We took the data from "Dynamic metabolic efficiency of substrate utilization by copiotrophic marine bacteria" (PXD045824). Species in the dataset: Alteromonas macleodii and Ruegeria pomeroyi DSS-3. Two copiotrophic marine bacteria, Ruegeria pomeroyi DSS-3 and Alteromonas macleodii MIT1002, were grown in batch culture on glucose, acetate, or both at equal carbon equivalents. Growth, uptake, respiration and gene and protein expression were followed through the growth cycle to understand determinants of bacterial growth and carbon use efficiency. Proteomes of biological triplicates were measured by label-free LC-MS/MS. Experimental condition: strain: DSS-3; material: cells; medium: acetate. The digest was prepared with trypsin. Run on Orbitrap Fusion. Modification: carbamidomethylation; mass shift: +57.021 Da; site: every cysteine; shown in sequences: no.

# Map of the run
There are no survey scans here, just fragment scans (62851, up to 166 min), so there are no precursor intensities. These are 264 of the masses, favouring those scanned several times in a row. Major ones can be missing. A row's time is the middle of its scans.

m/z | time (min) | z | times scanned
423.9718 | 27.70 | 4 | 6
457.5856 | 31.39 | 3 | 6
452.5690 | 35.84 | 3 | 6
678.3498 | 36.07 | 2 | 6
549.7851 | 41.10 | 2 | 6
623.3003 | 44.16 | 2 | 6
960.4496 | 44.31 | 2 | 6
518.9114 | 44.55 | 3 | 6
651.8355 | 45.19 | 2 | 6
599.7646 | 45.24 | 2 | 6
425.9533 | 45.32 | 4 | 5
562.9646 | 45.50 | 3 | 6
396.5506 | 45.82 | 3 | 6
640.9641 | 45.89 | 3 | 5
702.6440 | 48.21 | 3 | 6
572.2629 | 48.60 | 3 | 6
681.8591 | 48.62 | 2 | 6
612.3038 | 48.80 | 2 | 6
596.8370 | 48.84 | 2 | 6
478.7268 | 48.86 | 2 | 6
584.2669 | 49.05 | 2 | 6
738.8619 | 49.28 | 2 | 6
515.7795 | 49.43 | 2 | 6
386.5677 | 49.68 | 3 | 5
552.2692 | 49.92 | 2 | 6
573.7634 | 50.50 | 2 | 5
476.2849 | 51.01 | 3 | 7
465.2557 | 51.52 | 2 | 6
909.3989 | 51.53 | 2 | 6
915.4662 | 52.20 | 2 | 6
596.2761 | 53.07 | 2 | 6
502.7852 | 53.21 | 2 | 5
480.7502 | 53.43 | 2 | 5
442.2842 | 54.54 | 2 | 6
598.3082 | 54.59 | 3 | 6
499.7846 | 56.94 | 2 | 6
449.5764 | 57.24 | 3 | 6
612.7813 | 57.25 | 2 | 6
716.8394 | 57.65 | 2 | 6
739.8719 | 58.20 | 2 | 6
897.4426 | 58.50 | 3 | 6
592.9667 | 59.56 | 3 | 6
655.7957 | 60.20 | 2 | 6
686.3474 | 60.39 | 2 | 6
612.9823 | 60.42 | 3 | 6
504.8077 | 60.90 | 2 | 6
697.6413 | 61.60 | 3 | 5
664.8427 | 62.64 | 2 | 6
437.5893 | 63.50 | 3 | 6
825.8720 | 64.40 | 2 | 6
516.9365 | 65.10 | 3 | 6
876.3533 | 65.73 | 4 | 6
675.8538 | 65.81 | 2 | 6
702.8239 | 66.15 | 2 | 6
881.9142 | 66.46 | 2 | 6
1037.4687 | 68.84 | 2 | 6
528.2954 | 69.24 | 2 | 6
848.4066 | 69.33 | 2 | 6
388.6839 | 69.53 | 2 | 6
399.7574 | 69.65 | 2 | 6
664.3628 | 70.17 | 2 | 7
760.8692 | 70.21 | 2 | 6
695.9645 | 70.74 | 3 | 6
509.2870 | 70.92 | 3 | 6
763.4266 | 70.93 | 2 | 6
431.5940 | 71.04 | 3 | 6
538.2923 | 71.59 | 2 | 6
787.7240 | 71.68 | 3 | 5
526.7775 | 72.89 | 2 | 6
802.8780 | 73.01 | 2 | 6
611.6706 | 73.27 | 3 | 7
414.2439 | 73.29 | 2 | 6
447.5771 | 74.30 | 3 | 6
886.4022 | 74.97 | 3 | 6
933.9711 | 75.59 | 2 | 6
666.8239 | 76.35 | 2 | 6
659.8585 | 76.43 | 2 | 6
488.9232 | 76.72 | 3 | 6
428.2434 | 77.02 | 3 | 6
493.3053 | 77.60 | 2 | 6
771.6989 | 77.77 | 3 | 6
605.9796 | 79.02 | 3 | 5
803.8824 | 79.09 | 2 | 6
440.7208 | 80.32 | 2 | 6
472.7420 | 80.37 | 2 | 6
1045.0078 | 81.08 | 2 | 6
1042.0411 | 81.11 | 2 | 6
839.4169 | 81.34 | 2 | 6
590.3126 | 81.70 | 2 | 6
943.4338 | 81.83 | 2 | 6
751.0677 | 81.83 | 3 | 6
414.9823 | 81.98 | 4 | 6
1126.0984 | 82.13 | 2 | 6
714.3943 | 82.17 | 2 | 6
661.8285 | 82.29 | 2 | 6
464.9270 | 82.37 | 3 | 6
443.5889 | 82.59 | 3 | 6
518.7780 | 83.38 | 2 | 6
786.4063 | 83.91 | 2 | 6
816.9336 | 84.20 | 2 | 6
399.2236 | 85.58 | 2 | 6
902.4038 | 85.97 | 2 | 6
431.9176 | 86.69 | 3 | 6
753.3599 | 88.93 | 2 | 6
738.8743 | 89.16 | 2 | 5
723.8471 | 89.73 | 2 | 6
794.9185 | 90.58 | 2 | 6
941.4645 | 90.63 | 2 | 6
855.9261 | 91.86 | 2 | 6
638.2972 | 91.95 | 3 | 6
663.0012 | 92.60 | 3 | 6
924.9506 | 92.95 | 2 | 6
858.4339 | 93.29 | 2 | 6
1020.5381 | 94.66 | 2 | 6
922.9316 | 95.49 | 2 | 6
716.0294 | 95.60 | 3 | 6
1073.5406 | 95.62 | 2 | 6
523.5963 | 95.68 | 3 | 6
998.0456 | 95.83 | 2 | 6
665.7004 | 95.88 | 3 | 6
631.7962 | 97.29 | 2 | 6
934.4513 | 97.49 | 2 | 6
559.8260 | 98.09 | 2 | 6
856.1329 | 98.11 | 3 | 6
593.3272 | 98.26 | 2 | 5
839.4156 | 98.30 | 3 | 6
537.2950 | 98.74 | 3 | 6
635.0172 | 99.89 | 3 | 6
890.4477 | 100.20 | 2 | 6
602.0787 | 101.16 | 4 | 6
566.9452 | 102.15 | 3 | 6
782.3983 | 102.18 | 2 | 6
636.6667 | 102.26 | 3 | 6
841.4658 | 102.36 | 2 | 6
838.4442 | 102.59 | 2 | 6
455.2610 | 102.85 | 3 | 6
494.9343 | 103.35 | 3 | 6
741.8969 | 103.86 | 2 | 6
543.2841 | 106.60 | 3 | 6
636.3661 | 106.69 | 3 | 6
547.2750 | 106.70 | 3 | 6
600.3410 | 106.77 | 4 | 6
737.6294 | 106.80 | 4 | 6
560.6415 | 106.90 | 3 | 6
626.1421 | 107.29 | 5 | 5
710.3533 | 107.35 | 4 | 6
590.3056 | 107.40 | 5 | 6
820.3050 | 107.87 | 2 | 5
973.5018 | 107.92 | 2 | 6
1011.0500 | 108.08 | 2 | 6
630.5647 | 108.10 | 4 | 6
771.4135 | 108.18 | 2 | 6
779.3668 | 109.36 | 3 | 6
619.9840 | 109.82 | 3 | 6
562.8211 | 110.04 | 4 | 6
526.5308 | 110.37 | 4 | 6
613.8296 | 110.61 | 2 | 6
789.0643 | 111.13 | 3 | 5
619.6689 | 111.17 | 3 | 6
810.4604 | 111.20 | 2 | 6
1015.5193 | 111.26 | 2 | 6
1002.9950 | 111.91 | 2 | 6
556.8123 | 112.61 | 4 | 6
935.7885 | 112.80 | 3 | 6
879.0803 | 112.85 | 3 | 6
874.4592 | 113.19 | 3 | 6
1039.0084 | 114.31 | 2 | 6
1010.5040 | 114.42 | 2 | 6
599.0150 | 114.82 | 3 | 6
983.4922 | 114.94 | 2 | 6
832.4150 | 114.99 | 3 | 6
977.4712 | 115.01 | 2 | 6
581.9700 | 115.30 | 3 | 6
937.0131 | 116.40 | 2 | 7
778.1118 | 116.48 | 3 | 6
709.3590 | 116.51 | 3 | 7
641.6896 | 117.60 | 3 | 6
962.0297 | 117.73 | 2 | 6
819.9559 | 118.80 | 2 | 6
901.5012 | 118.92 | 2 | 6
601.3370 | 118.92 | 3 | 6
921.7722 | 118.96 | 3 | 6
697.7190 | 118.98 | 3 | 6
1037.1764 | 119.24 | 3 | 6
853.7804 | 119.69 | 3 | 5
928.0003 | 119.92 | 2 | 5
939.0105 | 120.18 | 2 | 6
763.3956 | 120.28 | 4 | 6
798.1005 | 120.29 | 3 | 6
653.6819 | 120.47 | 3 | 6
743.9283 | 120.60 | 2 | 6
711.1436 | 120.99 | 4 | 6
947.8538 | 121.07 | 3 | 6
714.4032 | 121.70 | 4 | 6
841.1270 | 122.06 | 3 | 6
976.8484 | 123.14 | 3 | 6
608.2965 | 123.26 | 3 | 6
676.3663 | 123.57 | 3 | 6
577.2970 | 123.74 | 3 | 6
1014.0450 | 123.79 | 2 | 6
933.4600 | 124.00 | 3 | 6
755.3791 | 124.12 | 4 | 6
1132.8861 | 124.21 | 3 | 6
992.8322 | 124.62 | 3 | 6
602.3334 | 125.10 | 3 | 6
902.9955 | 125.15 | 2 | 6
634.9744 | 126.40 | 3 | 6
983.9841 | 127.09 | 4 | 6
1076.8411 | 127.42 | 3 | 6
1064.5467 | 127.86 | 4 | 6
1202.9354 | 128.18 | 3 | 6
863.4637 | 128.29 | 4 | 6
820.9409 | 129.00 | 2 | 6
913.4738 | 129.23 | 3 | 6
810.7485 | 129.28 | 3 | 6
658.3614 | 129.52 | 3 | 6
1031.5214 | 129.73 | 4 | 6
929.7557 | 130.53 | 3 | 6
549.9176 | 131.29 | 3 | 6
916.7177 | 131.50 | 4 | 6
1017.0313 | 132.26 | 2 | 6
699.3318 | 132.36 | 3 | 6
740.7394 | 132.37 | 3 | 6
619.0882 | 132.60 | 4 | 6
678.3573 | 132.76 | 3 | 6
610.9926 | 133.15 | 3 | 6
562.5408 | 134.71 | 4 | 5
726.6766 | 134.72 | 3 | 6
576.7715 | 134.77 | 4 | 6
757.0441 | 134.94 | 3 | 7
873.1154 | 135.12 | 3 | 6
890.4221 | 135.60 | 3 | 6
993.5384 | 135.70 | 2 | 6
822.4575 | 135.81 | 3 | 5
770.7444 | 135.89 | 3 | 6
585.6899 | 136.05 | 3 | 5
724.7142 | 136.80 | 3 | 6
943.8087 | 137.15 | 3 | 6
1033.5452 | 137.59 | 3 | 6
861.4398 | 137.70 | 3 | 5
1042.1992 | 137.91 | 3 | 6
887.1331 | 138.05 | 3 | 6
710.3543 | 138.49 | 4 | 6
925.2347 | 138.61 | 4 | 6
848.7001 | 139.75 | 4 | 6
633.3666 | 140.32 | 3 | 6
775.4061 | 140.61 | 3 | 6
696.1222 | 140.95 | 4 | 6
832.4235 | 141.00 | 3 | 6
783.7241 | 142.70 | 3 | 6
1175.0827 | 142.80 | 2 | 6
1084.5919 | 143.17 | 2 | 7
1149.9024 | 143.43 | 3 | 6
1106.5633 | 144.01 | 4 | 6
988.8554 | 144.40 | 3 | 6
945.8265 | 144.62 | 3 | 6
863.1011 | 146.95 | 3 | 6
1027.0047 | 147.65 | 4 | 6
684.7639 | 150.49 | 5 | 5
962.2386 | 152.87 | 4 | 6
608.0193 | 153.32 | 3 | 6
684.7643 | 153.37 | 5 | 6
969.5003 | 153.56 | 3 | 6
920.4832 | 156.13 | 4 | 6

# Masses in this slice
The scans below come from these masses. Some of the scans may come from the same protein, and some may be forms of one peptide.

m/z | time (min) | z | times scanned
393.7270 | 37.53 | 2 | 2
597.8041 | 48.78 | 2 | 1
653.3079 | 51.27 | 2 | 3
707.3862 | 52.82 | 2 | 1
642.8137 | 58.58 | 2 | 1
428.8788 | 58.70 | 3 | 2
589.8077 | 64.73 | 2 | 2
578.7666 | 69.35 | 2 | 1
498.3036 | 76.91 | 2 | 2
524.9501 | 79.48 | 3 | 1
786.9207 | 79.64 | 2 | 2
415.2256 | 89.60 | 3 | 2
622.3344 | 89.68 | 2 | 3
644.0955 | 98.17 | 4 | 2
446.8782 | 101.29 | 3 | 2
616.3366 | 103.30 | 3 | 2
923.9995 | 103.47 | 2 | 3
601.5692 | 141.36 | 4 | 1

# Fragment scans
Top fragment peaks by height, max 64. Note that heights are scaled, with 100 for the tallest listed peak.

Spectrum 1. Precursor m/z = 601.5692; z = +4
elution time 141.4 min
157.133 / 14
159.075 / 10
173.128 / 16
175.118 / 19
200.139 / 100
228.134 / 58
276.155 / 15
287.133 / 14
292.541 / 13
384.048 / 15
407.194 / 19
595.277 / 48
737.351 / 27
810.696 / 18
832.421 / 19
Explained peaks: y2 +EK (276.16), y3 +M (407.19), y5 +ST (595.28), y7 +AA (737.35), y16++ (832.42), b2 +NI (228.13), a2 (200.14), internal SA (159.08), internal SAQ (287.13)
Best match: NISAQLIDDVRGVTLAAASTMEK (0.90)

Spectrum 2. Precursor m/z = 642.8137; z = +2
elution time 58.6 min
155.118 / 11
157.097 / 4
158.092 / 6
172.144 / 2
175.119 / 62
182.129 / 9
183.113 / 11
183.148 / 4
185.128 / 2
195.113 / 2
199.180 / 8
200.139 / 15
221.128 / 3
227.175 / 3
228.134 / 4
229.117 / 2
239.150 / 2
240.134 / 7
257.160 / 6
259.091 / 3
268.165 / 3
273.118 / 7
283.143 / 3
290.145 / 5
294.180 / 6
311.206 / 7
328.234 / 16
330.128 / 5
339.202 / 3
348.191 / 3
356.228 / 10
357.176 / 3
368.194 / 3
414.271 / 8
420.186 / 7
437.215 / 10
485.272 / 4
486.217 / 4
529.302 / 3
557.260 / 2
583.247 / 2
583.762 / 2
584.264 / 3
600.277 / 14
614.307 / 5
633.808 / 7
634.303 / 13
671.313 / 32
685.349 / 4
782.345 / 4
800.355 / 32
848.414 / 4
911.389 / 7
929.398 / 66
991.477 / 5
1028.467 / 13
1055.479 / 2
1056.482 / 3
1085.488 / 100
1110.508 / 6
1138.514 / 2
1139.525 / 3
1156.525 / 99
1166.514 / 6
Explained peaks: y1 +R (175.12), y2 +D (290.15), y3 +F (437.22), y4 +Y (600.28), y5 +A (671.31), y6 +E (800.36), y7 +E (929.40), y8 +V (1028.47), y9 +G (1085.49), y10 +A (1156.53), b2 +KA (200.14), b3 +G (257.16), b4 +V (356.23), b5 +E (485.27), b6 +E (614.31), b7 +A (685.35), b8 +Y (848.41), b10 +FD (1110.51), y1-NH3 (158.09), y2-NH3 (273.12), y3-NH3 (420.19), y4-NH3 (583.25), y6-H2O (782.35), y7-H2O (911.39), y10-H2O (1138.51), b2-H2O (182.13), b2-NH3 (183.11), b3-H2O (239.15), b3-NH3 (240.13), b4-NH3 (339.20), a2 (172.14), a4 (328.23), prec-H2O++ (633.81), prec-NH3++ (634.30), internal GV (157.10), internal AGV (228.13), internal VE (229.12), internal EE (259.09), internal EEA (330.13), internal AGVE (357.18), y10-H2O 13C (1139.53)
Best match: KAGVEEAYFDR (0.99)

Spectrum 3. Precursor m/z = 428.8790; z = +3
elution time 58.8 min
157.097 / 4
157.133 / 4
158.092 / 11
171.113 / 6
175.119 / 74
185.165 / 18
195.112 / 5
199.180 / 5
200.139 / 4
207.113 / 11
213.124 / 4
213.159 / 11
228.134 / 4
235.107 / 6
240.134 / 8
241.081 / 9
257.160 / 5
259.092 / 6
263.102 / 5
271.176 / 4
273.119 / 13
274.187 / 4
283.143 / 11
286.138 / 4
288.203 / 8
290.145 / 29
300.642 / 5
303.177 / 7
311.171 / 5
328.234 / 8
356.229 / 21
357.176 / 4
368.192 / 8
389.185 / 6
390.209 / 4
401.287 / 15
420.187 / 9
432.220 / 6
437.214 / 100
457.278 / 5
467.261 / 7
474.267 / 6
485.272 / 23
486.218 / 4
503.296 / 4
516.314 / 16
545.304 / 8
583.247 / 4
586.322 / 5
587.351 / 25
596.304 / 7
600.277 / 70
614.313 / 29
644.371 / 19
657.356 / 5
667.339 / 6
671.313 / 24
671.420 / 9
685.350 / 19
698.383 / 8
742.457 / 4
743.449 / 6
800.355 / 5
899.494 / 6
The same neutral mass as scan 2, at another charge and at about the same time. Shared peaks include scan 2's b6, b7, y1, y2, y3, y4, y5 and y6.
Explained peaks: y1 +R (175.12), y2 +D (290.15), y3 +F (437.21), y4 +Y (600.28), y4++ (300.64), y5 +A (671.31), y6 +E (800.36), b2 +KA (200.14), b3 +G (257.16), b4 +V (356.23), b5 +E (485.27), b6 +E (614.31), b7 +A (685.35), y1-NH3 (158.09), y2-NH3 (273.12), y3-NH3 (420.19), y4-NH3 (583.25), b3-NH3 (240.13), b5-H2O (467.26), b6-H2O (596.30), b7-H2O (667.34), a4 (328.23), a5 (457.28), a6 (586.32), a7 (657.36), internal GV (157.10), internal AY-CO (207.11), internal AGV (228.13), internal AY (235.11), internal EE-H2O (241.08), internal EE (259.09), internal FD (263.10), internal GVE (286.14), internal AGVE (357.18)
Best match: KAGVEEAYFDR (0.99)

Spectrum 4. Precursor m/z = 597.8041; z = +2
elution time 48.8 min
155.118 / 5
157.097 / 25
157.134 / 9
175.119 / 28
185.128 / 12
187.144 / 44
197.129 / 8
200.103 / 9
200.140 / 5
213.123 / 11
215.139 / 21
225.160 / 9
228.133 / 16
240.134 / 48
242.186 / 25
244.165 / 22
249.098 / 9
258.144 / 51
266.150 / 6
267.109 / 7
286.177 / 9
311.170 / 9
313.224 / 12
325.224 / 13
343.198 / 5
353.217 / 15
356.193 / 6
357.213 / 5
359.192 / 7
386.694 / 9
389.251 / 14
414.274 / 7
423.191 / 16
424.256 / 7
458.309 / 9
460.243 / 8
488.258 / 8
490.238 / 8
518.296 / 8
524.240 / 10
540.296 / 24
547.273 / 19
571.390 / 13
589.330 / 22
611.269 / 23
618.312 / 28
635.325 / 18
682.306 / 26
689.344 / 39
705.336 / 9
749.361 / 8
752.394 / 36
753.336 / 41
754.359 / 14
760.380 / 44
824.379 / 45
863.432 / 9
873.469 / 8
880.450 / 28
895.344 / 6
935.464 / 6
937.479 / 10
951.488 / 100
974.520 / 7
Explained peaks: y3 +M(+15.99)EK (423.19), y4 +T (524.24), y5 +S (611.27), y6 +A (682.31), y7 +A (753.34), y8 +A (824.38), b2 +GV (157.10), b3 +T (258.14), y3-CH4SO (359.19), y5-CH4SO (547.27), y6-CH4SO (618.31), y7-CH4SO (689.34), y8-CH4SO (760.38), y9-CH4SO (873.47), b3-H2O (240.13), b4-H2O (353.22), b5-H2O (424.26), internal TLA (286.18), internal TLAA (357.21)
Best match: GVTLAAASTM(+15.99)EK (0.99)
Looks chimeric with: LKAQYAETIR/2 at m/z 596.84, with y1 (175.12), b2 (242.19), b3 (313.22), y3 (389.25), y4 (518.30), y5 (589.33), y6 (752.39), y7 (880.45), y8 (951.49)

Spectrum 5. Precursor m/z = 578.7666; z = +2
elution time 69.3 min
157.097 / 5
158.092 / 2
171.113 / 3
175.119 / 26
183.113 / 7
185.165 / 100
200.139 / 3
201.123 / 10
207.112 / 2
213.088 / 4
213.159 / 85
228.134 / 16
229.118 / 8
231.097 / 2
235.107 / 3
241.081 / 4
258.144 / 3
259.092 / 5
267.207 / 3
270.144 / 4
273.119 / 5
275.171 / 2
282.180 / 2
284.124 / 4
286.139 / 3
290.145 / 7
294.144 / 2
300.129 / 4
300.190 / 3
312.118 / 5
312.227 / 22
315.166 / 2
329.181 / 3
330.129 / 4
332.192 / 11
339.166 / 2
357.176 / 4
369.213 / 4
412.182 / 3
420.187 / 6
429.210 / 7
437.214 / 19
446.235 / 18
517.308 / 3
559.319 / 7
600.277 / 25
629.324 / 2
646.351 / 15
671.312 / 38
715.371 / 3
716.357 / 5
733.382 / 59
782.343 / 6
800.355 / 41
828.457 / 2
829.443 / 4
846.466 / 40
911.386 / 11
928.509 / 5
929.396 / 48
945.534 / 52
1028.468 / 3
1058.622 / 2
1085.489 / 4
Against scan 2, this peptide measures about 128.09 Da lighter. Shared peaks include scan 2's y2, y3, y4, y5, y6, y7, y8 and y9. Moved by the same mass: scan 2's b4 to 228.13 (b3 here), b5 to 357.18 (b4 here).
Explained peaks: y1 +R (175.12), y2 +D (290.15), y3 +F (437.21), y4 +Y (600.28), y5 +A (671.31), y6 +E (800.36), y7 +E (929.40), y8 +V (1028.47), y9 +G (1085.49), b3 +AGV (228.13), b4 +E (357.18), y1-NH3 (158.09), y2-NH3 (273.12), y3-NH3 (420.19), y6-H2O (782.34), y7-H2O (911.39), b4-H2O (339.17), a3 (200.14), a4 (329.18), internal GVE (286.14), internal EEA-H2O (312.12), internal EEA (330.13)
Best match: AGVEEAYFDR (0.99)
Looks chimeric with: VIVISSINGQK/2 at m/z 579.35, with b2 (213.16), y2 (275.17), b3 (312.23), y3 (332.19), y4 (446.24), y5 (559.32), y6 (646.35), y7 (733.38), y8 (846.47), y9 (945.53), y10 (1058.62)

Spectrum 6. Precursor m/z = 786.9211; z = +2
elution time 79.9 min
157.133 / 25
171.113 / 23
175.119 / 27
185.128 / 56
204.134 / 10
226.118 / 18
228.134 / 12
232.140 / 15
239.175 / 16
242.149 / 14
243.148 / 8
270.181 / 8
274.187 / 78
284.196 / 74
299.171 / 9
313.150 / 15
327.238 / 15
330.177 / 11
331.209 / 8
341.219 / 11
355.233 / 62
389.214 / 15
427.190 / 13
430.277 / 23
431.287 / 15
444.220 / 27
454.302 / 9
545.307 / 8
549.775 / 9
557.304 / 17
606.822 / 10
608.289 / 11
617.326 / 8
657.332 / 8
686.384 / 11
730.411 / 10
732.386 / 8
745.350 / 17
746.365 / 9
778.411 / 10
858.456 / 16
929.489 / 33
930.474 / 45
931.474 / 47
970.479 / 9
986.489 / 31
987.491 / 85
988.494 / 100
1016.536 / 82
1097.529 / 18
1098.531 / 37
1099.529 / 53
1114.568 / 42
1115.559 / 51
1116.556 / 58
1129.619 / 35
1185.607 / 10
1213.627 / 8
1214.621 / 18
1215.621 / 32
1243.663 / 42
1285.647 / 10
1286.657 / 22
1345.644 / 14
Explained peaks: y1 +R (175.12), y2 +V (274.19), y3 +D (389.21), y5 +ID (617.33), y6 +L (730.41), y9 +SAQ (1016.54), y10 +I (1129.62), y11 +N (1243.66), y12++ +K (686.38), b3 +SNK (330.18), b4 +N (444.22), b5 +I (557.30), b3-NH3 (313.15), b4-NH3 (427.19), prec-NH3++ (778.41), internal QLI (355.23)
Best match: SNKNISAQLIDDVR (0.99)
Looks chimeric with: KVCAPVADISDELR/2 at m/z 786.90, with y6 (732.39), y10 (1114.57), y11 (1185.61), y12 (1345.64)

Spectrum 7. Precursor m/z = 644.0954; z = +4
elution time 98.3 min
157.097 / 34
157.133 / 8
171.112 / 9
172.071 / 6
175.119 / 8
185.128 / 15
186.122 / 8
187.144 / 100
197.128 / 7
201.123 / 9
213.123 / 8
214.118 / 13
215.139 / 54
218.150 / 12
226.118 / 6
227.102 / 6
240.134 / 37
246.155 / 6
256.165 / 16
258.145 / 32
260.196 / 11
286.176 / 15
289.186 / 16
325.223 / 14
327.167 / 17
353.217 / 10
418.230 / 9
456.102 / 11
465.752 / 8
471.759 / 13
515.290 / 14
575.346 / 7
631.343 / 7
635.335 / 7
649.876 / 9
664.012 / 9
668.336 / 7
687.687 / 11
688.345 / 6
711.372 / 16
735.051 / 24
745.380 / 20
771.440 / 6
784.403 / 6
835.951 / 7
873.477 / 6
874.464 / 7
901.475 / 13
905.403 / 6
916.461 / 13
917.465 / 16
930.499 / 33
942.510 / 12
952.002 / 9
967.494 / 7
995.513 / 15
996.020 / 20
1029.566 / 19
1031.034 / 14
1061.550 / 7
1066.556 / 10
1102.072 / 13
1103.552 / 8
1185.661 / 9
Explained peaks: y2 +AK (218.15), y3 +A (289.19), y4 +E (418.23), y6 +NV (631.34), y7 +N (745.38), y8 +K (873.48), y9 +G (930.50), y9++ (465.75), y10 +V (1029.57), y10++ (515.29), y12 +GV (1185.66), y13++ +L (649.88), y15++ +KD (771.44), y16++ +E (835.95), y17++ +M (901.48), y18++ +T (952.00), y19++ +S (995.51), y19+++ (664.01), y20++ +A (1031.03), y20+++ (687.69), y21++ +A (1066.56), y21+++ (711.37), y22++ +A (1102.07), y22+++ (735.05), b2 +GV (157.10), b3 +T (258.15), y2-NH3 (201.12), b3-H2O (240.13), b4-H2O (353.22), internal LA-CO (157.13), internal LG (171.11), internal LA (185.13), internal GK (186.12), internal TL-CO (187.14), internal TL-H2O (197.13), internal NV (214.12), internal TL (215.14), internal LAA (256.17), internal TLA (286.18), y19++ 13C (996.02)
Best match: GVTLAAASTMEKDLGVVGKNNVEAAK (0.99)

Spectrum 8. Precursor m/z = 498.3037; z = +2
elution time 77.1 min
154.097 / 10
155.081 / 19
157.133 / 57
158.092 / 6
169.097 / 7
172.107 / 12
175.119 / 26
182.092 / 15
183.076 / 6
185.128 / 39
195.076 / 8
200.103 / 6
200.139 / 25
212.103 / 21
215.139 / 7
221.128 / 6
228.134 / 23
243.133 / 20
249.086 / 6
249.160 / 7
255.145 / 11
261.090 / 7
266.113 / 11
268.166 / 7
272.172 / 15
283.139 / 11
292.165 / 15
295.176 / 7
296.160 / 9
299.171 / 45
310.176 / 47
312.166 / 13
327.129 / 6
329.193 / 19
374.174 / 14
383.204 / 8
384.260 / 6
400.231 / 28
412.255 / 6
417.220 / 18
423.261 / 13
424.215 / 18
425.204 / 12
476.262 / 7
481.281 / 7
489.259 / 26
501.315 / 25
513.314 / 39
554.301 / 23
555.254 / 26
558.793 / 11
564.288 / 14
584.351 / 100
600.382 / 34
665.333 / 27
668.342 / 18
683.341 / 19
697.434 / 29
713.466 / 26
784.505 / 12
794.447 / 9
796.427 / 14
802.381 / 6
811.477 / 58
Explained peaks: y1 +R (175.12), y2 +P (272.17), y3 +G (329.19), y4 +A (400.23), y5 +L (513.31), y6 +A (584.35), y7 +I (697.43), y8 +N (811.48), b2 +AL (185.13), b3 +N (299.17), b4 +I (412.26), y1-NH3 (158.09), y2-NH3 (255.15), y3-NH3 (312.17), y4-NH3 (383.20), y8-NH3 (794.45), a2 (157.13), a4 (384.26), internal GP (155.08), internal LN-CO (200.14), internal LN (228.13)
Best match: ALNIALAGPR (0.99)
Looks chimeric with: QALEMLYK/2 at m/z 498.27, with b2 (200.10), y2 (310.18), y3 (423.26), y4 (554.30), y5 (683.34), y6 (796.43)

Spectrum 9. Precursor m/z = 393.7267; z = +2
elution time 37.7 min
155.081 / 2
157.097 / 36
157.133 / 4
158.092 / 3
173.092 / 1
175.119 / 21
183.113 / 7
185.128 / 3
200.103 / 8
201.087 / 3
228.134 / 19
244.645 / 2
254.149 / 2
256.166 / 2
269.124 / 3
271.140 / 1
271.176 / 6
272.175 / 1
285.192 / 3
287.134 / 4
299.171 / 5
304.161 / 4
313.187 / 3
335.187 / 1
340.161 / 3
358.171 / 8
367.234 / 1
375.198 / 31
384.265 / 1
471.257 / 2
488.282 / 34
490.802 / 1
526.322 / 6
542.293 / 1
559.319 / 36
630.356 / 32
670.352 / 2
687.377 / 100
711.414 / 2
Explained peaks: y1 +R (175.12), y2 +E (304.16), y3 +A (375.20), y4 +I (488.28), y4++ (244.65), y5 +A (559.32), y6 +A (630.36), y7 +G (687.38), b2 +VG (157.10), b3 +A (228.13), b4 +A (299.17), y1-NH3 (158.09), y2-NH3 (287.13), y3-NH3 (358.17), y4-NH3 (471.26), y5-NH3 (542.29), y7-NH3 (670.35), y7-H2O++ (335.19), a4 (271.18), internal AI-CO (157.13), internal AE-CO (173.09), internal AI (185.13), internal GAA (200.10), internal AE (201.09), internal AAI (256.17), internal GAAI (313.19)
Best match: VGAAIAER (0.99)

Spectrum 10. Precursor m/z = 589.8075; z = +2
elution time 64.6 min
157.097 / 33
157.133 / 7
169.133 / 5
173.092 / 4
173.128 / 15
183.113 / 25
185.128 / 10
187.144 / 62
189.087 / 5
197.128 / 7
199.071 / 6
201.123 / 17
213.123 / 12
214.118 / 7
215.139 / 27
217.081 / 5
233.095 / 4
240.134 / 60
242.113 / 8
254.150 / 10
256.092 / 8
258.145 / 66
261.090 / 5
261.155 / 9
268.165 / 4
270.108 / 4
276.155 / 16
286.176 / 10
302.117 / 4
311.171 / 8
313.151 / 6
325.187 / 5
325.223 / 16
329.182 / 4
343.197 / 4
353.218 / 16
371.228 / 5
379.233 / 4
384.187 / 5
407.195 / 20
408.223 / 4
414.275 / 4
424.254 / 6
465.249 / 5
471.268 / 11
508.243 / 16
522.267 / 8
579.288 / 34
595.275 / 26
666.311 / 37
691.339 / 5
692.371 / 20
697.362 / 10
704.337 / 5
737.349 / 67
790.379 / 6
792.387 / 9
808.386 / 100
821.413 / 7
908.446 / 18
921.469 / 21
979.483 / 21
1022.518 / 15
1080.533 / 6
Compared with scan 4, the neutral mass is about 15.99 Da lighter. Recurring here: that scan's b2 and b3. Moved by the same mass: scan 4's y3 to 407.20, y4 to 508.24, y5 to 595.28, y6 to 666.31, y7 to 737.35.
Explained peaks: y2 +EK (276.16), y3 +M (407.20), y4 +T (508.24), y5 +S (595.28), y6 +A (666.31), y7 +A (737.35), y8 +A (808.39), y9 +L (921.47), y10 +T (1022.52), b2 +GV (157.10), b3 +T (258.15), b4 +L (371.23), y8-H2O (790.38), b3-H2O (240.13), b4-H2O (353.22), b5-H2O (424.25), internal LA-CO (157.13), internal VT-CO (173.13), internal VT-H2O (183.11), internal LA (185.13), internal TL-CO (187.14), internal ST (189.09), internal TL-H2O (197.13), internal VT (201.12), internal AAA (214.12), internal TL (215.14), internal TM (233.10), internal ME (261.09), internal TLA-H2O (268.17), internal TLA (286.18)
Best match: GVTLAAASTMEK (0.99)

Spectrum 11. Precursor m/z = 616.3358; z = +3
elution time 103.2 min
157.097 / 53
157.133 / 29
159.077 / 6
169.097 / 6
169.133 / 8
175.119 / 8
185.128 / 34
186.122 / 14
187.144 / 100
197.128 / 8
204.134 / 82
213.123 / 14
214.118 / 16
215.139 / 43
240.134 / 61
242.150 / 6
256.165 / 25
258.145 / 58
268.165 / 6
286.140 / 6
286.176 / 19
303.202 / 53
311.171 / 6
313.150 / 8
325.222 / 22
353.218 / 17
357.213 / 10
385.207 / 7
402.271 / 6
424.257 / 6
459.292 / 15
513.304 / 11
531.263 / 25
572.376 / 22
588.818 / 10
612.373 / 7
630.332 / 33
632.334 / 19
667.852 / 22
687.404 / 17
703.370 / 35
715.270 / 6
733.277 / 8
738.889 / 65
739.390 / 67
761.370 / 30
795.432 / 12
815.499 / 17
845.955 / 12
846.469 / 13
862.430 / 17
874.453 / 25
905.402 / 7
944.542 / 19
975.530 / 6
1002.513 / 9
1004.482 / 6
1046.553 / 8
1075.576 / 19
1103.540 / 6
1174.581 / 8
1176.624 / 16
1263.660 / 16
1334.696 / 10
Against scan 10, this peptide measures about 668.39 Da heavier. The peaks in common include that scan's b2 and b3. Shifted by that mass: scan 10's y2 to 944.54 (y9 here), y3 to 1075.58 (y10 here), y4 to 1176.62 (y11 here), y5 to 1263.66 (y12 here), y6 to 1334.70 (y13 here).
Explained peaks: y2 +GK (204.13), y3 +V (303.20), y4 +V (402.27), y5 +G (459.29), y6 +L (572.38), y7 +D (687.40), y8 +K (815.50), y9 +E (944.54), y10 +M (1075.58), y11 +T (1176.62), y11++ (588.82), y12 +S (1263.66), y12++ (632.33), y13 +A (1334.70), y13++ (667.85), y14++ +A (703.37), y15++ +A (738.89), y16++ +L (795.43), y17++ +T (845.96), b2 +GV (157.10), b3 +T (258.15), b6 +LAA (513.30), y2-H2O (186.12), y3-NH3 (286.18), b3-H2O (240.13), b4-H2O (353.22), b5-H2O (424.26), internal LA-CO (157.13), internal AS (159.08), internal LA (185.13), internal TL-CO (187.14), internal TL-H2O (197.13), internal AAA (214.12), internal TL (215.14), internal LAA (256.17), internal DLG (286.14), internal KDL (357.21), internal DLGV (385.21), y15++ 13C (739.39)
Best match: GVTLAAASTMEKDLGVVGK (0.99)

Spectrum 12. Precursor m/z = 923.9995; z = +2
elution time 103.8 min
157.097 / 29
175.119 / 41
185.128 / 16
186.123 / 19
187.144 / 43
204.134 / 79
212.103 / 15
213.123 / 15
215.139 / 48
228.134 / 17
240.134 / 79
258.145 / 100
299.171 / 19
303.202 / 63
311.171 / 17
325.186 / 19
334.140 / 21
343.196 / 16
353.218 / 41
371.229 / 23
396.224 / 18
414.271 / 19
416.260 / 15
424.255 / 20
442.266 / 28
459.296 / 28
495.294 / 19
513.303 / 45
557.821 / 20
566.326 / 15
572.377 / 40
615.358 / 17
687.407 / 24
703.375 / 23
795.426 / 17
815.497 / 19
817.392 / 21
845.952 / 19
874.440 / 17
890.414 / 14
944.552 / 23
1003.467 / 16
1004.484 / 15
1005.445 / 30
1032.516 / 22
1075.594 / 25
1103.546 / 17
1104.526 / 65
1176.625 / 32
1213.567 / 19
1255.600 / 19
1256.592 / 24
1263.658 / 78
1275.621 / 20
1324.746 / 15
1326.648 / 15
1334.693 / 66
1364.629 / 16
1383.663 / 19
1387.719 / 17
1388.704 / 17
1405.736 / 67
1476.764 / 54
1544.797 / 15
Same neutral mass as scan 11, in a different charge state. Recurring here: scan 11's y9, y10, y11, y12, y13, y14++, y16++ and y17++.
Explained peaks: y2 +GK (204.13), y3 +V (303.20), y5 +GV (459.30), y6 +L (572.38), y7 +D (687.41), y8 +K (815.50), y9 +E (944.55), y10 +M (1075.59), y11 +T (1176.63), y12 +S (1263.66), y13 +A (1334.69), y14 +A (1405.74), y14++ (703.38), y15 +A (1476.76), y16++ +L (795.43), y17++ +T (845.95), b2 +GV (157.10), b3 +T (258.15), b4 +L (371.23), b5 +A (442.27), b6 +A (513.30), b11 (1032.52), b13 +KD (1275.62), b14 +L (1388.70), b16 +GV (1544.80), y2-H2O (186.12), y14-H2O (1387.72), b3-H2O (240.13), b4-H2O (353.22), b5-H2O (424.26), b6-H2O (495.29), b7-H2O (566.33), a5 (414.27), internal LA (185.13), internal TL-CO (187.14), internal TL (215.14)
Best match: GVTLAAASTMEKDLGVVGK (0.99)

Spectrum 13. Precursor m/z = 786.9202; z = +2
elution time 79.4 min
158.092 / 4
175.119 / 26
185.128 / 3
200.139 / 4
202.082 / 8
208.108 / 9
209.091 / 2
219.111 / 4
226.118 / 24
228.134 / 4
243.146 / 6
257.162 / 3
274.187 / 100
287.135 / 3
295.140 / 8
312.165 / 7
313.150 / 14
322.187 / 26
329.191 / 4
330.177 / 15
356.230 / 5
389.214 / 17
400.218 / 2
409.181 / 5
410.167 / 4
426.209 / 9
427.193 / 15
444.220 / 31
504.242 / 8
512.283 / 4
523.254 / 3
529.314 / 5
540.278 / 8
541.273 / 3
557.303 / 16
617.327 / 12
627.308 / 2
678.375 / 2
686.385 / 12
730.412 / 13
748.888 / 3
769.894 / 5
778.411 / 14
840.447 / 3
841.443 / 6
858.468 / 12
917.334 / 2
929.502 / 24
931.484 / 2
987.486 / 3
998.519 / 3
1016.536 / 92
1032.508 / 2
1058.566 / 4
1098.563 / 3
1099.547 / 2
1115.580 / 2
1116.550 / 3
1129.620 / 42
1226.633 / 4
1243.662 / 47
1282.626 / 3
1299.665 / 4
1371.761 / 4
Same precursor as scan 6 and at about the same time. Recurring here: that scan's y2, y3, y5, y6, y9, y10, y11 and y12++.
Explained peaks: y1 +R (175.12), y2 +V (274.19), y3 +D (389.21), y4 +D (504.24), y5 +I (617.33), y6 +L (730.41), y7 +Q (858.47), y8 +A (929.50), y9 +S (1016.54), y10 +I (1129.62), y11 +N (1243.66), y12 +K (1371.76), y12++ (686.39), b2 +SN (202.08), b3 +K (330.18), b4 +N (444.22), b5 +I (557.30), y1-NH3 (158.09), y2-NH3 (257.16), y7-NH3 (841.44), y9-H2O (998.52), y11-NH3 (1226.63), b3-H2O (312.17), b3-NH3 (313.15), b4-H2O (426.21), b4-NH3 (427.19), b5-NH3 (540.28), b6-NH3 (627.31), b12-NH3 (1282.63), prec-NH3++ (778.41), internal NI-CO (200.14), internal NI (228.13), internal NK (243.15), internal SAQ (287.14), internal KNI (356.23), internal ISAQ (400.22)
Best match: SNKNISAQLIDDVR (0.99)

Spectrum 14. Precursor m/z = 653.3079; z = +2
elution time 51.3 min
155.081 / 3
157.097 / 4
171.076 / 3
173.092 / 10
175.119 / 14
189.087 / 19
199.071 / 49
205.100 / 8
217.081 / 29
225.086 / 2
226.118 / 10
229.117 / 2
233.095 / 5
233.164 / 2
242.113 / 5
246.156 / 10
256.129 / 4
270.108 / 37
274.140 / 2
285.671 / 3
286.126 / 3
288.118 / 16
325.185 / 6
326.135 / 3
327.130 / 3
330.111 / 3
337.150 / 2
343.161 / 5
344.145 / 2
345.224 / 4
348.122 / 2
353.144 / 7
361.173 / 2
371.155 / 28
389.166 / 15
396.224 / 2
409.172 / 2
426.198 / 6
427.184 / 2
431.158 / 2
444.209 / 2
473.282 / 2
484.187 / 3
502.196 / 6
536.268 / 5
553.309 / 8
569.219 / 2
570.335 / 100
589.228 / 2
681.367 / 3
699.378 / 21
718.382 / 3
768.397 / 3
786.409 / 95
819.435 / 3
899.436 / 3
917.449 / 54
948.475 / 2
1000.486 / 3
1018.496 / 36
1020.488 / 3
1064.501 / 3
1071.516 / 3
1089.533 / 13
Explained peaks: y1 +R (175.12), y2 +A (246.16), y3 +V (345.22), y4 +Q (473.28), y5 +P (570.34), y6 +E (699.38), y7 +S (786.41), y8 +M (917.45), y9 +T (1018.50), y10 +A (1089.53), b2 +DT (217.08), b3 +A (288.12), b4 +T (389.17), y5-NH3 (553.31), y6-H2O (681.37), y7-H2O (768.40), y8-H2O (899.44), y9-H2O (1000.49), y10-H2O (1071.52), y10-H2O++ (536.27), b2-H2O (199.07), b3-H2O (270.11), b4-H2O (371.16), b5-H2O (502.20), b6-H2O (589.23), a2 (189.09), a4 (361.17), internal TA-H2O (155.08), internal TA (173.09), internal TM-CO (205.10), internal PQ (226.12), internal TM (233.10), internal TAT-H2O (256.13), internal TAT (274.14), internal PQV (325.19), internal MSE-H2O (330.11), internal MSE (348.12), internal PQVA (396.22)
Best match: DTATMSEPQVAR (0.99)

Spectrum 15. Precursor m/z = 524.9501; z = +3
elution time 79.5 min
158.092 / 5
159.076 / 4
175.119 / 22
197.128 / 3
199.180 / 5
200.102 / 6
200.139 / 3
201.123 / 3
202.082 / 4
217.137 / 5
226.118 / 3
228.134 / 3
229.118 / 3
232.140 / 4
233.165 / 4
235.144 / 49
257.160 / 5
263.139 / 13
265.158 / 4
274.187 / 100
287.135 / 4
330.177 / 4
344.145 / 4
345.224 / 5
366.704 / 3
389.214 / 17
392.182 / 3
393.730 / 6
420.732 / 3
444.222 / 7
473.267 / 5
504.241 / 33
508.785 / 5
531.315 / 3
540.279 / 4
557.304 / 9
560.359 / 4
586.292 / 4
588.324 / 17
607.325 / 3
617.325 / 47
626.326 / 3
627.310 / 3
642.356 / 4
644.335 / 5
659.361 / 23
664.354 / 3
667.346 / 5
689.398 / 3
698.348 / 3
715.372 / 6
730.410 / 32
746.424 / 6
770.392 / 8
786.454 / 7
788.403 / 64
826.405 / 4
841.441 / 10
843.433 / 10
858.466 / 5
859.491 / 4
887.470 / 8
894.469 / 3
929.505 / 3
The same neutral mass as scan 6, in a different charge state and at about the same time. The peaks in common include scan 6's b3, b4, b5, y1, y2, y3, y5 and y6.
Explained peaks: y1 +R (175.12), y2 +V (274.19), y3 +D (389.21), y4 +D (504.24), y5 +I (617.33), y6 +L (730.41), y7 +Q (858.47), y8 +A (929.51), b2 +SN (202.08), b3 +K (330.18), b4 +N (444.22), b5 +I (557.30), b6 +S (644.34), b7 +A (715.37), b8 +Q (843.43), y1-NH3 (158.09), y2-NH3 (257.16), y7-NH3 (841.44), y7-H2O++ (420.73), b5-NH3 (540.28), b6-H2O (626.33), b6-NH3 (627.31), b7-NH3 (698.35), b8-NH3 (826.41), internal SA (159.08), internal AQ (200.10), internal NI-CO (200.14), internal IS (201.12), internal NI (228.13), internal ID (229.12), internal SAQ (287.14), internal IDD (344.15)
Best match: SNKNISAQLIDDVR (0.99)
Looks chimeric with: YVEAGWLGR/2 at m/z 525.77, with y2 (232.14), b2 (263.14), y3 (345.22), b3 (392.18), y5 (588.32), y6 (659.36), y7 (788.40), y8 (887.47)

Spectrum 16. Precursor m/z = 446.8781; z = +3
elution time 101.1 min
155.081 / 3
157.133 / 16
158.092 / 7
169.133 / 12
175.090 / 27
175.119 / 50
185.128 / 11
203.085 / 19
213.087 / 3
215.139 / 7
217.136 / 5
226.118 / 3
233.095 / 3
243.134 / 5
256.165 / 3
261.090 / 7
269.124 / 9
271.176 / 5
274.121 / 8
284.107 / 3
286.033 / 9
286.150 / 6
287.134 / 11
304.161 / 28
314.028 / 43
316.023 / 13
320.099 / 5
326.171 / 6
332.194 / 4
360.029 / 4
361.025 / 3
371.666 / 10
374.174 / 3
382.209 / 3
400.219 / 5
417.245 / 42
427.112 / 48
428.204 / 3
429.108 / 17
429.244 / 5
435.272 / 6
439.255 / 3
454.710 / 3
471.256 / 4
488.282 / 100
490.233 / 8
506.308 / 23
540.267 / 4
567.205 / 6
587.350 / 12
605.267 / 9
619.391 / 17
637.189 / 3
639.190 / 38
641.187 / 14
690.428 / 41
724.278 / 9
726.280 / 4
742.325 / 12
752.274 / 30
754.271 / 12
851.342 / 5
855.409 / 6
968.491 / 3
Explained peaks: -
Best match: no reliable match

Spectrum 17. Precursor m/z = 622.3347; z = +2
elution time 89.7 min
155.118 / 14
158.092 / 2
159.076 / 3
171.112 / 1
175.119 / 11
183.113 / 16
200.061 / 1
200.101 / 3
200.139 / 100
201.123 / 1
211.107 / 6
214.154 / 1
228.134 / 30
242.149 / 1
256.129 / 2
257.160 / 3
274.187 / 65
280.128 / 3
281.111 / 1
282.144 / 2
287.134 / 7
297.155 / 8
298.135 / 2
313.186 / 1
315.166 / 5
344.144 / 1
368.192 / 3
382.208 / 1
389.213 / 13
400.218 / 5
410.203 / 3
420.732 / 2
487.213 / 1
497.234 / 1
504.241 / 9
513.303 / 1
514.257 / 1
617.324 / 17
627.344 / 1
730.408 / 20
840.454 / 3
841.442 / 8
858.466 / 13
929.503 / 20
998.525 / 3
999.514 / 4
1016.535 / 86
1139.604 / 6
Relative to scan 13, the neutral mass is about 329.17 Da lighter. The peaks in common include that scan's y2, y3, y4, y5, y6, y7, y8 and y9. Shifted by that mass: that scan's b5 to 228.13 (b2 here).
Explained peaks: y1 +R (175.12), y2 +V (274.19), y3 +D (389.21), y4 +D (504.24), y5 +I (617.32), y6 +L (730.41), y7 +Q (858.47), y8 +A (929.50), y9 +S (1016.54), b2 +NI (228.13), b3 +S (315.17), b5 +AQ (514.26), b6 +L (627.34), y1-NH3 (158.09), y2-NH3 (257.16), y4-NH3 (487.21), y7-H2O (840.45), y7-NH3 (841.44), y7-H2O++ (420.73), y9-H2O (998.53), y9-NH3 (999.51), b2-NH3 (211.11), b3-H2O (297.16), b4-H2O (368.19), b5-NH3 (497.23), a2 (200.14), internal SA (159.08), internal IS-H2O (183.11), internal AQ (200.10), internal IS (201.12), internal QL-CO (214.15), internal QL (242.15), internal SAQ (287.13), internal AQL (313.19), internal IDD (344.14), internal ISAQ (400.22)
Best match: NISAQLIDDVR (0.99)

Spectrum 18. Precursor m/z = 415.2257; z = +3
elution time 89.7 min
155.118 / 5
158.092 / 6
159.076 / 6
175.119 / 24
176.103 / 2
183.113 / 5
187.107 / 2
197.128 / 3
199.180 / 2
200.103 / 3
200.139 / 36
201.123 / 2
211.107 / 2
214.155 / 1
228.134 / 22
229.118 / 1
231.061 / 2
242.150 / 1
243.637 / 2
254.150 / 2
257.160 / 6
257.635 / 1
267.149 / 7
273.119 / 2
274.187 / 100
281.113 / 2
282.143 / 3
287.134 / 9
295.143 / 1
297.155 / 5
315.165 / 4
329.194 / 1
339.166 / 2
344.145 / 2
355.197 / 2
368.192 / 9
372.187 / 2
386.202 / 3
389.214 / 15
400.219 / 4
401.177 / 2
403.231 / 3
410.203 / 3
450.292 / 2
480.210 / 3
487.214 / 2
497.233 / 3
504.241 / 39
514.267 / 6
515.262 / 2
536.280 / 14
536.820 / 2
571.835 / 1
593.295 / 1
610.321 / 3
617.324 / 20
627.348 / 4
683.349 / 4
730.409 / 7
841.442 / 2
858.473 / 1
The same neutral mass as scan 17, in a different charge state and at about the same time. Shared peaks include scan 17's b6, y1, y2, y3, y4, y5, y6 and y7.
Explained peaks: y1 +R (175.12), y2 +V (274.19), y3 +D (389.21), y4 +D (504.24), y5 +I (617.32), y6 +L (730.41), y7 +Q (858.47), b2 +NI (228.13), b3 +S (315.17), b4 +A (386.20), b5 +Q (514.27), b6 +L (627.35), y1-NH3 (158.09), y2-NH3 (257.16), y3-NH3 (372.19), y4-NH3 (487.21), y7-NH3 (841.44), b2-NH3 (211.11), b3-H2O (297.16), b4-H2O (368.19), b5-NH3 (497.23), b6-NH3 (610.32), a2 (200.14), internal SA (159.08), internal IS-H2O (183.11), internal AQ (200.10), internal IS (201.12), internal QL-CO (214.16), internal ID (229.12), internal DD (231.06), internal QL (242.15), internal SAQ (287.13), internal IDD (344.15), internal ISAQ (400.22)
Best match: NISAQLIDDVR (0.99)

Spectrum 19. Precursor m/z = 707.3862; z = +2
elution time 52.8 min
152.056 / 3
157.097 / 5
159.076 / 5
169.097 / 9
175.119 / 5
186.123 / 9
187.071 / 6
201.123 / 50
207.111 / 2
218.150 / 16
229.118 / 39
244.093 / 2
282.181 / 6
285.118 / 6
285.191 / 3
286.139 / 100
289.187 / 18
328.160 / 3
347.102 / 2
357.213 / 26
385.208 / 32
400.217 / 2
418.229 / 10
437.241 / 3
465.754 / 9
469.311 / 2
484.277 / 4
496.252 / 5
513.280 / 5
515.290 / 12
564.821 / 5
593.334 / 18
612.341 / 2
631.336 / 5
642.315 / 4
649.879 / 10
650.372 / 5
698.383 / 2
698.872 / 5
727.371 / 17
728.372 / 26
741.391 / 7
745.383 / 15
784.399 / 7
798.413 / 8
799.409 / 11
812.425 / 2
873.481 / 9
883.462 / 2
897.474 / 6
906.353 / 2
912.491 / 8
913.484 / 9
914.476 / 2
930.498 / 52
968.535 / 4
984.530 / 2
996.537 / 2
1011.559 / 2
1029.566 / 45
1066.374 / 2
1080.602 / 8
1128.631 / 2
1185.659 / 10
Relative to scan 7, this peptide measures about 1159.59 Da lighter. The peaks in common include that scan's y7, y8, y9, y9++, y10, y10++, y12 and y13++.
Explained peaks: y2 +AK (218.15), y3 +A (289.19), y4 +E (418.23), y6 +NV (631.34), y7 +N (745.38), y8 +K (873.48), y8++ (437.24), y9 +G (930.50), y9++ (465.75), y10 +V (1029.57), y10++ (515.29), y11 +V (1128.63), y11++ (564.82), y12 +G (1185.66), y12++ (593.33), y13++ +L (649.88), b2 +DL (229.12), b3 +G (286.14), b4 +V (385.21), b5 +V (484.28), b9 (897.47), b10 +V (996.54), y4-H2O (400.22), y7-H2O (727.37), y9-H2O (912.49), y10-H2O (1011.56), a2 (201.12), a4 (357.21), prec-H2O++ (698.38), prec-NH3++ (698.87), internal GV (157.10), internal GK (186.12), internal VGK (285.19), internal NNV (328.16)
Best match: DLGVVGKNNVEAAK (0.99)

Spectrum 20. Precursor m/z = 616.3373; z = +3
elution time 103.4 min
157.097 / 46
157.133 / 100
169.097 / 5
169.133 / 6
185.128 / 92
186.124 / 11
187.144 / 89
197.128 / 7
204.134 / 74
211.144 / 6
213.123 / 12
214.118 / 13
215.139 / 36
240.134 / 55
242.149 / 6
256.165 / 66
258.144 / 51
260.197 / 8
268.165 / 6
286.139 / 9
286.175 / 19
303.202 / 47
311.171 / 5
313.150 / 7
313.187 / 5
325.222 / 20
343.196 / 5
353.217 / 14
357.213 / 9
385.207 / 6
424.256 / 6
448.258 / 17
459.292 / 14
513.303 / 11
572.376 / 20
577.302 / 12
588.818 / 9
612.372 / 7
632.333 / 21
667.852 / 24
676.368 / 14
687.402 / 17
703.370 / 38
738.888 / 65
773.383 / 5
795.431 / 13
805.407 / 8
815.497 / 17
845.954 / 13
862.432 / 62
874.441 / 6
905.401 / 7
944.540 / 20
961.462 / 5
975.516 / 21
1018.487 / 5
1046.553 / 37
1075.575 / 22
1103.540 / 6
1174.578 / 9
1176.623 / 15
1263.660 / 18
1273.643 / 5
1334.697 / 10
The same precursor as scan 11 and at about the same time. Shared peaks include that scan's y12, y12++, y13, y13++, y14++, y15++, y16++ and y17++.
Explained peaks: y2 +GK (204.13), y3 +V (303.20), y5 +GV (459.29), y6 +L (572.38), y7 +D (687.40), y8 +K (815.50), y9 +E (944.54), y10 +M (1075.58), y11 +T (1176.62), y11++ (588.82), y12 +S (1263.66), y12++ (632.33), y13 +A (1334.70), y13++ (667.85), y14++ +A (703.37), y15++ +A (738.89), y16++ +L (795.43), y17++ +T (845.95), b2 +GV (157.10), b3 +T (258.14), b6 +LAA (513.30), y2-H2O (186.12), y3-NH3 (286.18), b3-H2O (240.13), b4-H2O (353.22), b5-H2O (424.26), internal LA-CO (157.13), internal LA (185.13), internal TL-CO (187.14), internal TL-H2O (197.13), internal AAA (214.12), internal TL (215.14), internal LAA (256.17), internal DLG (286.14), internal GVVG (313.19), internal KDL (357.21), internal DLGV (385.21)
Best match: GVTLAAASTMEKDLGVVGK (0.99)

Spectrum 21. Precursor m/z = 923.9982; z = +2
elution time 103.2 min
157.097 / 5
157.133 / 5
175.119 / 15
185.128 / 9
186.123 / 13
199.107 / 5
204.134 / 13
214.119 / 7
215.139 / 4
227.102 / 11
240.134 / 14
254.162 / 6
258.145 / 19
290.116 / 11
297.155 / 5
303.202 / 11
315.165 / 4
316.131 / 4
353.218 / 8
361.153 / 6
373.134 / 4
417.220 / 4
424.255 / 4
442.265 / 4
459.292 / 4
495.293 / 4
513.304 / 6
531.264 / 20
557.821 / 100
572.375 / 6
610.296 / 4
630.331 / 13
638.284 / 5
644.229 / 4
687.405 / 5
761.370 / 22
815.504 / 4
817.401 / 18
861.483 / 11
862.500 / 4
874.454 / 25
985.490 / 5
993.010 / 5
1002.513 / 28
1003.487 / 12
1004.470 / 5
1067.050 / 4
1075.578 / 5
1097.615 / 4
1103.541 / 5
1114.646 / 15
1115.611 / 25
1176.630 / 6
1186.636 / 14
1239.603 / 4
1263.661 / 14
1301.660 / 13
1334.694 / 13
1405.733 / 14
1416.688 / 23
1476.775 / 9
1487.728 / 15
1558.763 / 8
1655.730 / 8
The same precursor as scan 12. Shared peaks include scan 12's y7, y8, y10, y11, y12, y13, y14 and y15.
Explained peaks: y2 +GK (204.13), y3 +V (303.20), y5 +GV (459.29), y6 +L (572.38), y7 +D (687.41), y8 +K (815.50), y10 +ME (1075.58), y11 +T (1176.63), y12 +S (1263.66), y13 +A (1334.69), y14 +A (1405.73), y15 +A (1476.78), b2 +GV (157.10), b3 +T (258.15), b5 +LA (442.27), b6 +A (513.30), y2-H2O (186.12), b3-H2O (240.13), b4-H2O (353.22), b5-H2O (424.26), b6-H2O (495.29), internal AAA (214.12)
Best match: GVTLAAASTMEKDLGVVGK (0.99)
Looks chimeric with: TGMAADDALQLMVNQNR/2 at m/z 924.44, with y1 (175.12), b3 (290.12), b4 (361.15), y3 (417.22), y4 (531.26), y5 (630.33), y6 (761.37), y7 (874.45), y8 (1002.51), y10 (1186.64), y11 (1301.66), y12 (1416.69), y13 (1487.73), y14 (1558.76)

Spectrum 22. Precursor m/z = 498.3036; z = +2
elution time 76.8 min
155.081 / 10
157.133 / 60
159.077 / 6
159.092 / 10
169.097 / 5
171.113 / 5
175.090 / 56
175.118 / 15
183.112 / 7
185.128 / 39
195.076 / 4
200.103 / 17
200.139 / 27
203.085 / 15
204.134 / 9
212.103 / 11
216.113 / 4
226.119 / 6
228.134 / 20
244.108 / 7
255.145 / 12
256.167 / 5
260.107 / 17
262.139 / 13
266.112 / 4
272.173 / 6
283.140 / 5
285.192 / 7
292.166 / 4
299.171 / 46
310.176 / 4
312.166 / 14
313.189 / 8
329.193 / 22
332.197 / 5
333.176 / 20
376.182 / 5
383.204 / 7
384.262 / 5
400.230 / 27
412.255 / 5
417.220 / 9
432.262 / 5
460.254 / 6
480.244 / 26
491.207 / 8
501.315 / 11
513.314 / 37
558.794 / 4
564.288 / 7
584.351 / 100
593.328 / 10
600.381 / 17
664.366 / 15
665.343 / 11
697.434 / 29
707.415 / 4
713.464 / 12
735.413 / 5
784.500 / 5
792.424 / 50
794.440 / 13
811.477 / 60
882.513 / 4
Same precursor as scan 8 and at about the same time. Shared peaks include that scan's y1, y2, y3, y4, y5, y6, y7 and y8.
Explained peaks: y1 +R (175.12), y2 +P (272.17), y3 +G (329.19), y4 +A (400.23), y5 +L (513.31), y6 +A (584.35), y7 +I (697.43), y8 +N (811.48), b2 +AL (185.13), b3 +N (299.17), b4 +I (412.26), y2-NH3 (255.15), y3-NH3 (312.17), y4-NH3 (383.20), a2 (157.13), a4 (384.26), internal GP (155.08), internal LN-CO (200.14), internal AGP (226.12), internal LN (228.13), internal ALA (256.17), internal ALAG (313.19)
Best match: ALNIALAGPR (0.99)
Looks chimeric with: AMGAALFADK/2 at m/z 497.75, with b2 (203.09), b3 (260.11), y2 (262.14), y3 (333.18), y4 (480.24), y5 (593.33), y6 (664.37), y8 (792.42)

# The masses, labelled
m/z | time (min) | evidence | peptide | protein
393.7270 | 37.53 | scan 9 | VGAAIAER | rplR
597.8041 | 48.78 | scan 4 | GVTLAAASTM(+15.99)EK | rplR
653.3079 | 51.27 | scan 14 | DTATMSEPQVAR | cobD
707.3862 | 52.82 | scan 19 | DLGVVGKNNVEAAK | rplR
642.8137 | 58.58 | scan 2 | KAGVEEAYFDR | rplR
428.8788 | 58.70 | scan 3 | KAGVEEAYFDR | rplR
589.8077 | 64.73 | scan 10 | GVTLAAASTMEK | rplR
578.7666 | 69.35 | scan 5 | AGVEEAYFDR | rplR
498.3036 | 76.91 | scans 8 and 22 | ALNIALAGPR | cobD
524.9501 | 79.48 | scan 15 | SNKNISAQLIDDVR | rplR
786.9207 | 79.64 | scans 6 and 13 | SNKNISAQLIDDVR | rplR
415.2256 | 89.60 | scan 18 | NISAQLIDDVR | rplR
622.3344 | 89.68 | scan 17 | NISAQLIDDVR | rplR
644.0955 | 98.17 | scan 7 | GVTLAAASTMEKDLGVVGKNNVEAAK | rplR
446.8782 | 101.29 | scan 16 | unlabelled | -
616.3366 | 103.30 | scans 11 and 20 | GVTLAAASTMEKDLGVVGK | rplR
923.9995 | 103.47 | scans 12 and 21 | GVTLAAASTMEKDLGVVGK | rplR
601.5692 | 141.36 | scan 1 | NISAQLIDDVRGVTLAAASTMEK | rplR

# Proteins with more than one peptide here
- Scans 1, 2, 3, 4, 5, 6, 7, 9, 10, 11, 12, 13, 15, 17, 18, 19, 20 and 21: 10 peptides of Large ribosomal subunit protein uL18 (rplR, Q5LW42). These scans cover residues 35-74, 76-83 and 86-96 of its 119 residues.
- Scans 8, 14 and 22: 2 peptides of Cobalamin biosynthesis protein CobD (cobD, Q5LNI0). These scans cover residues 123-134 and 244-253 of its 306 residues.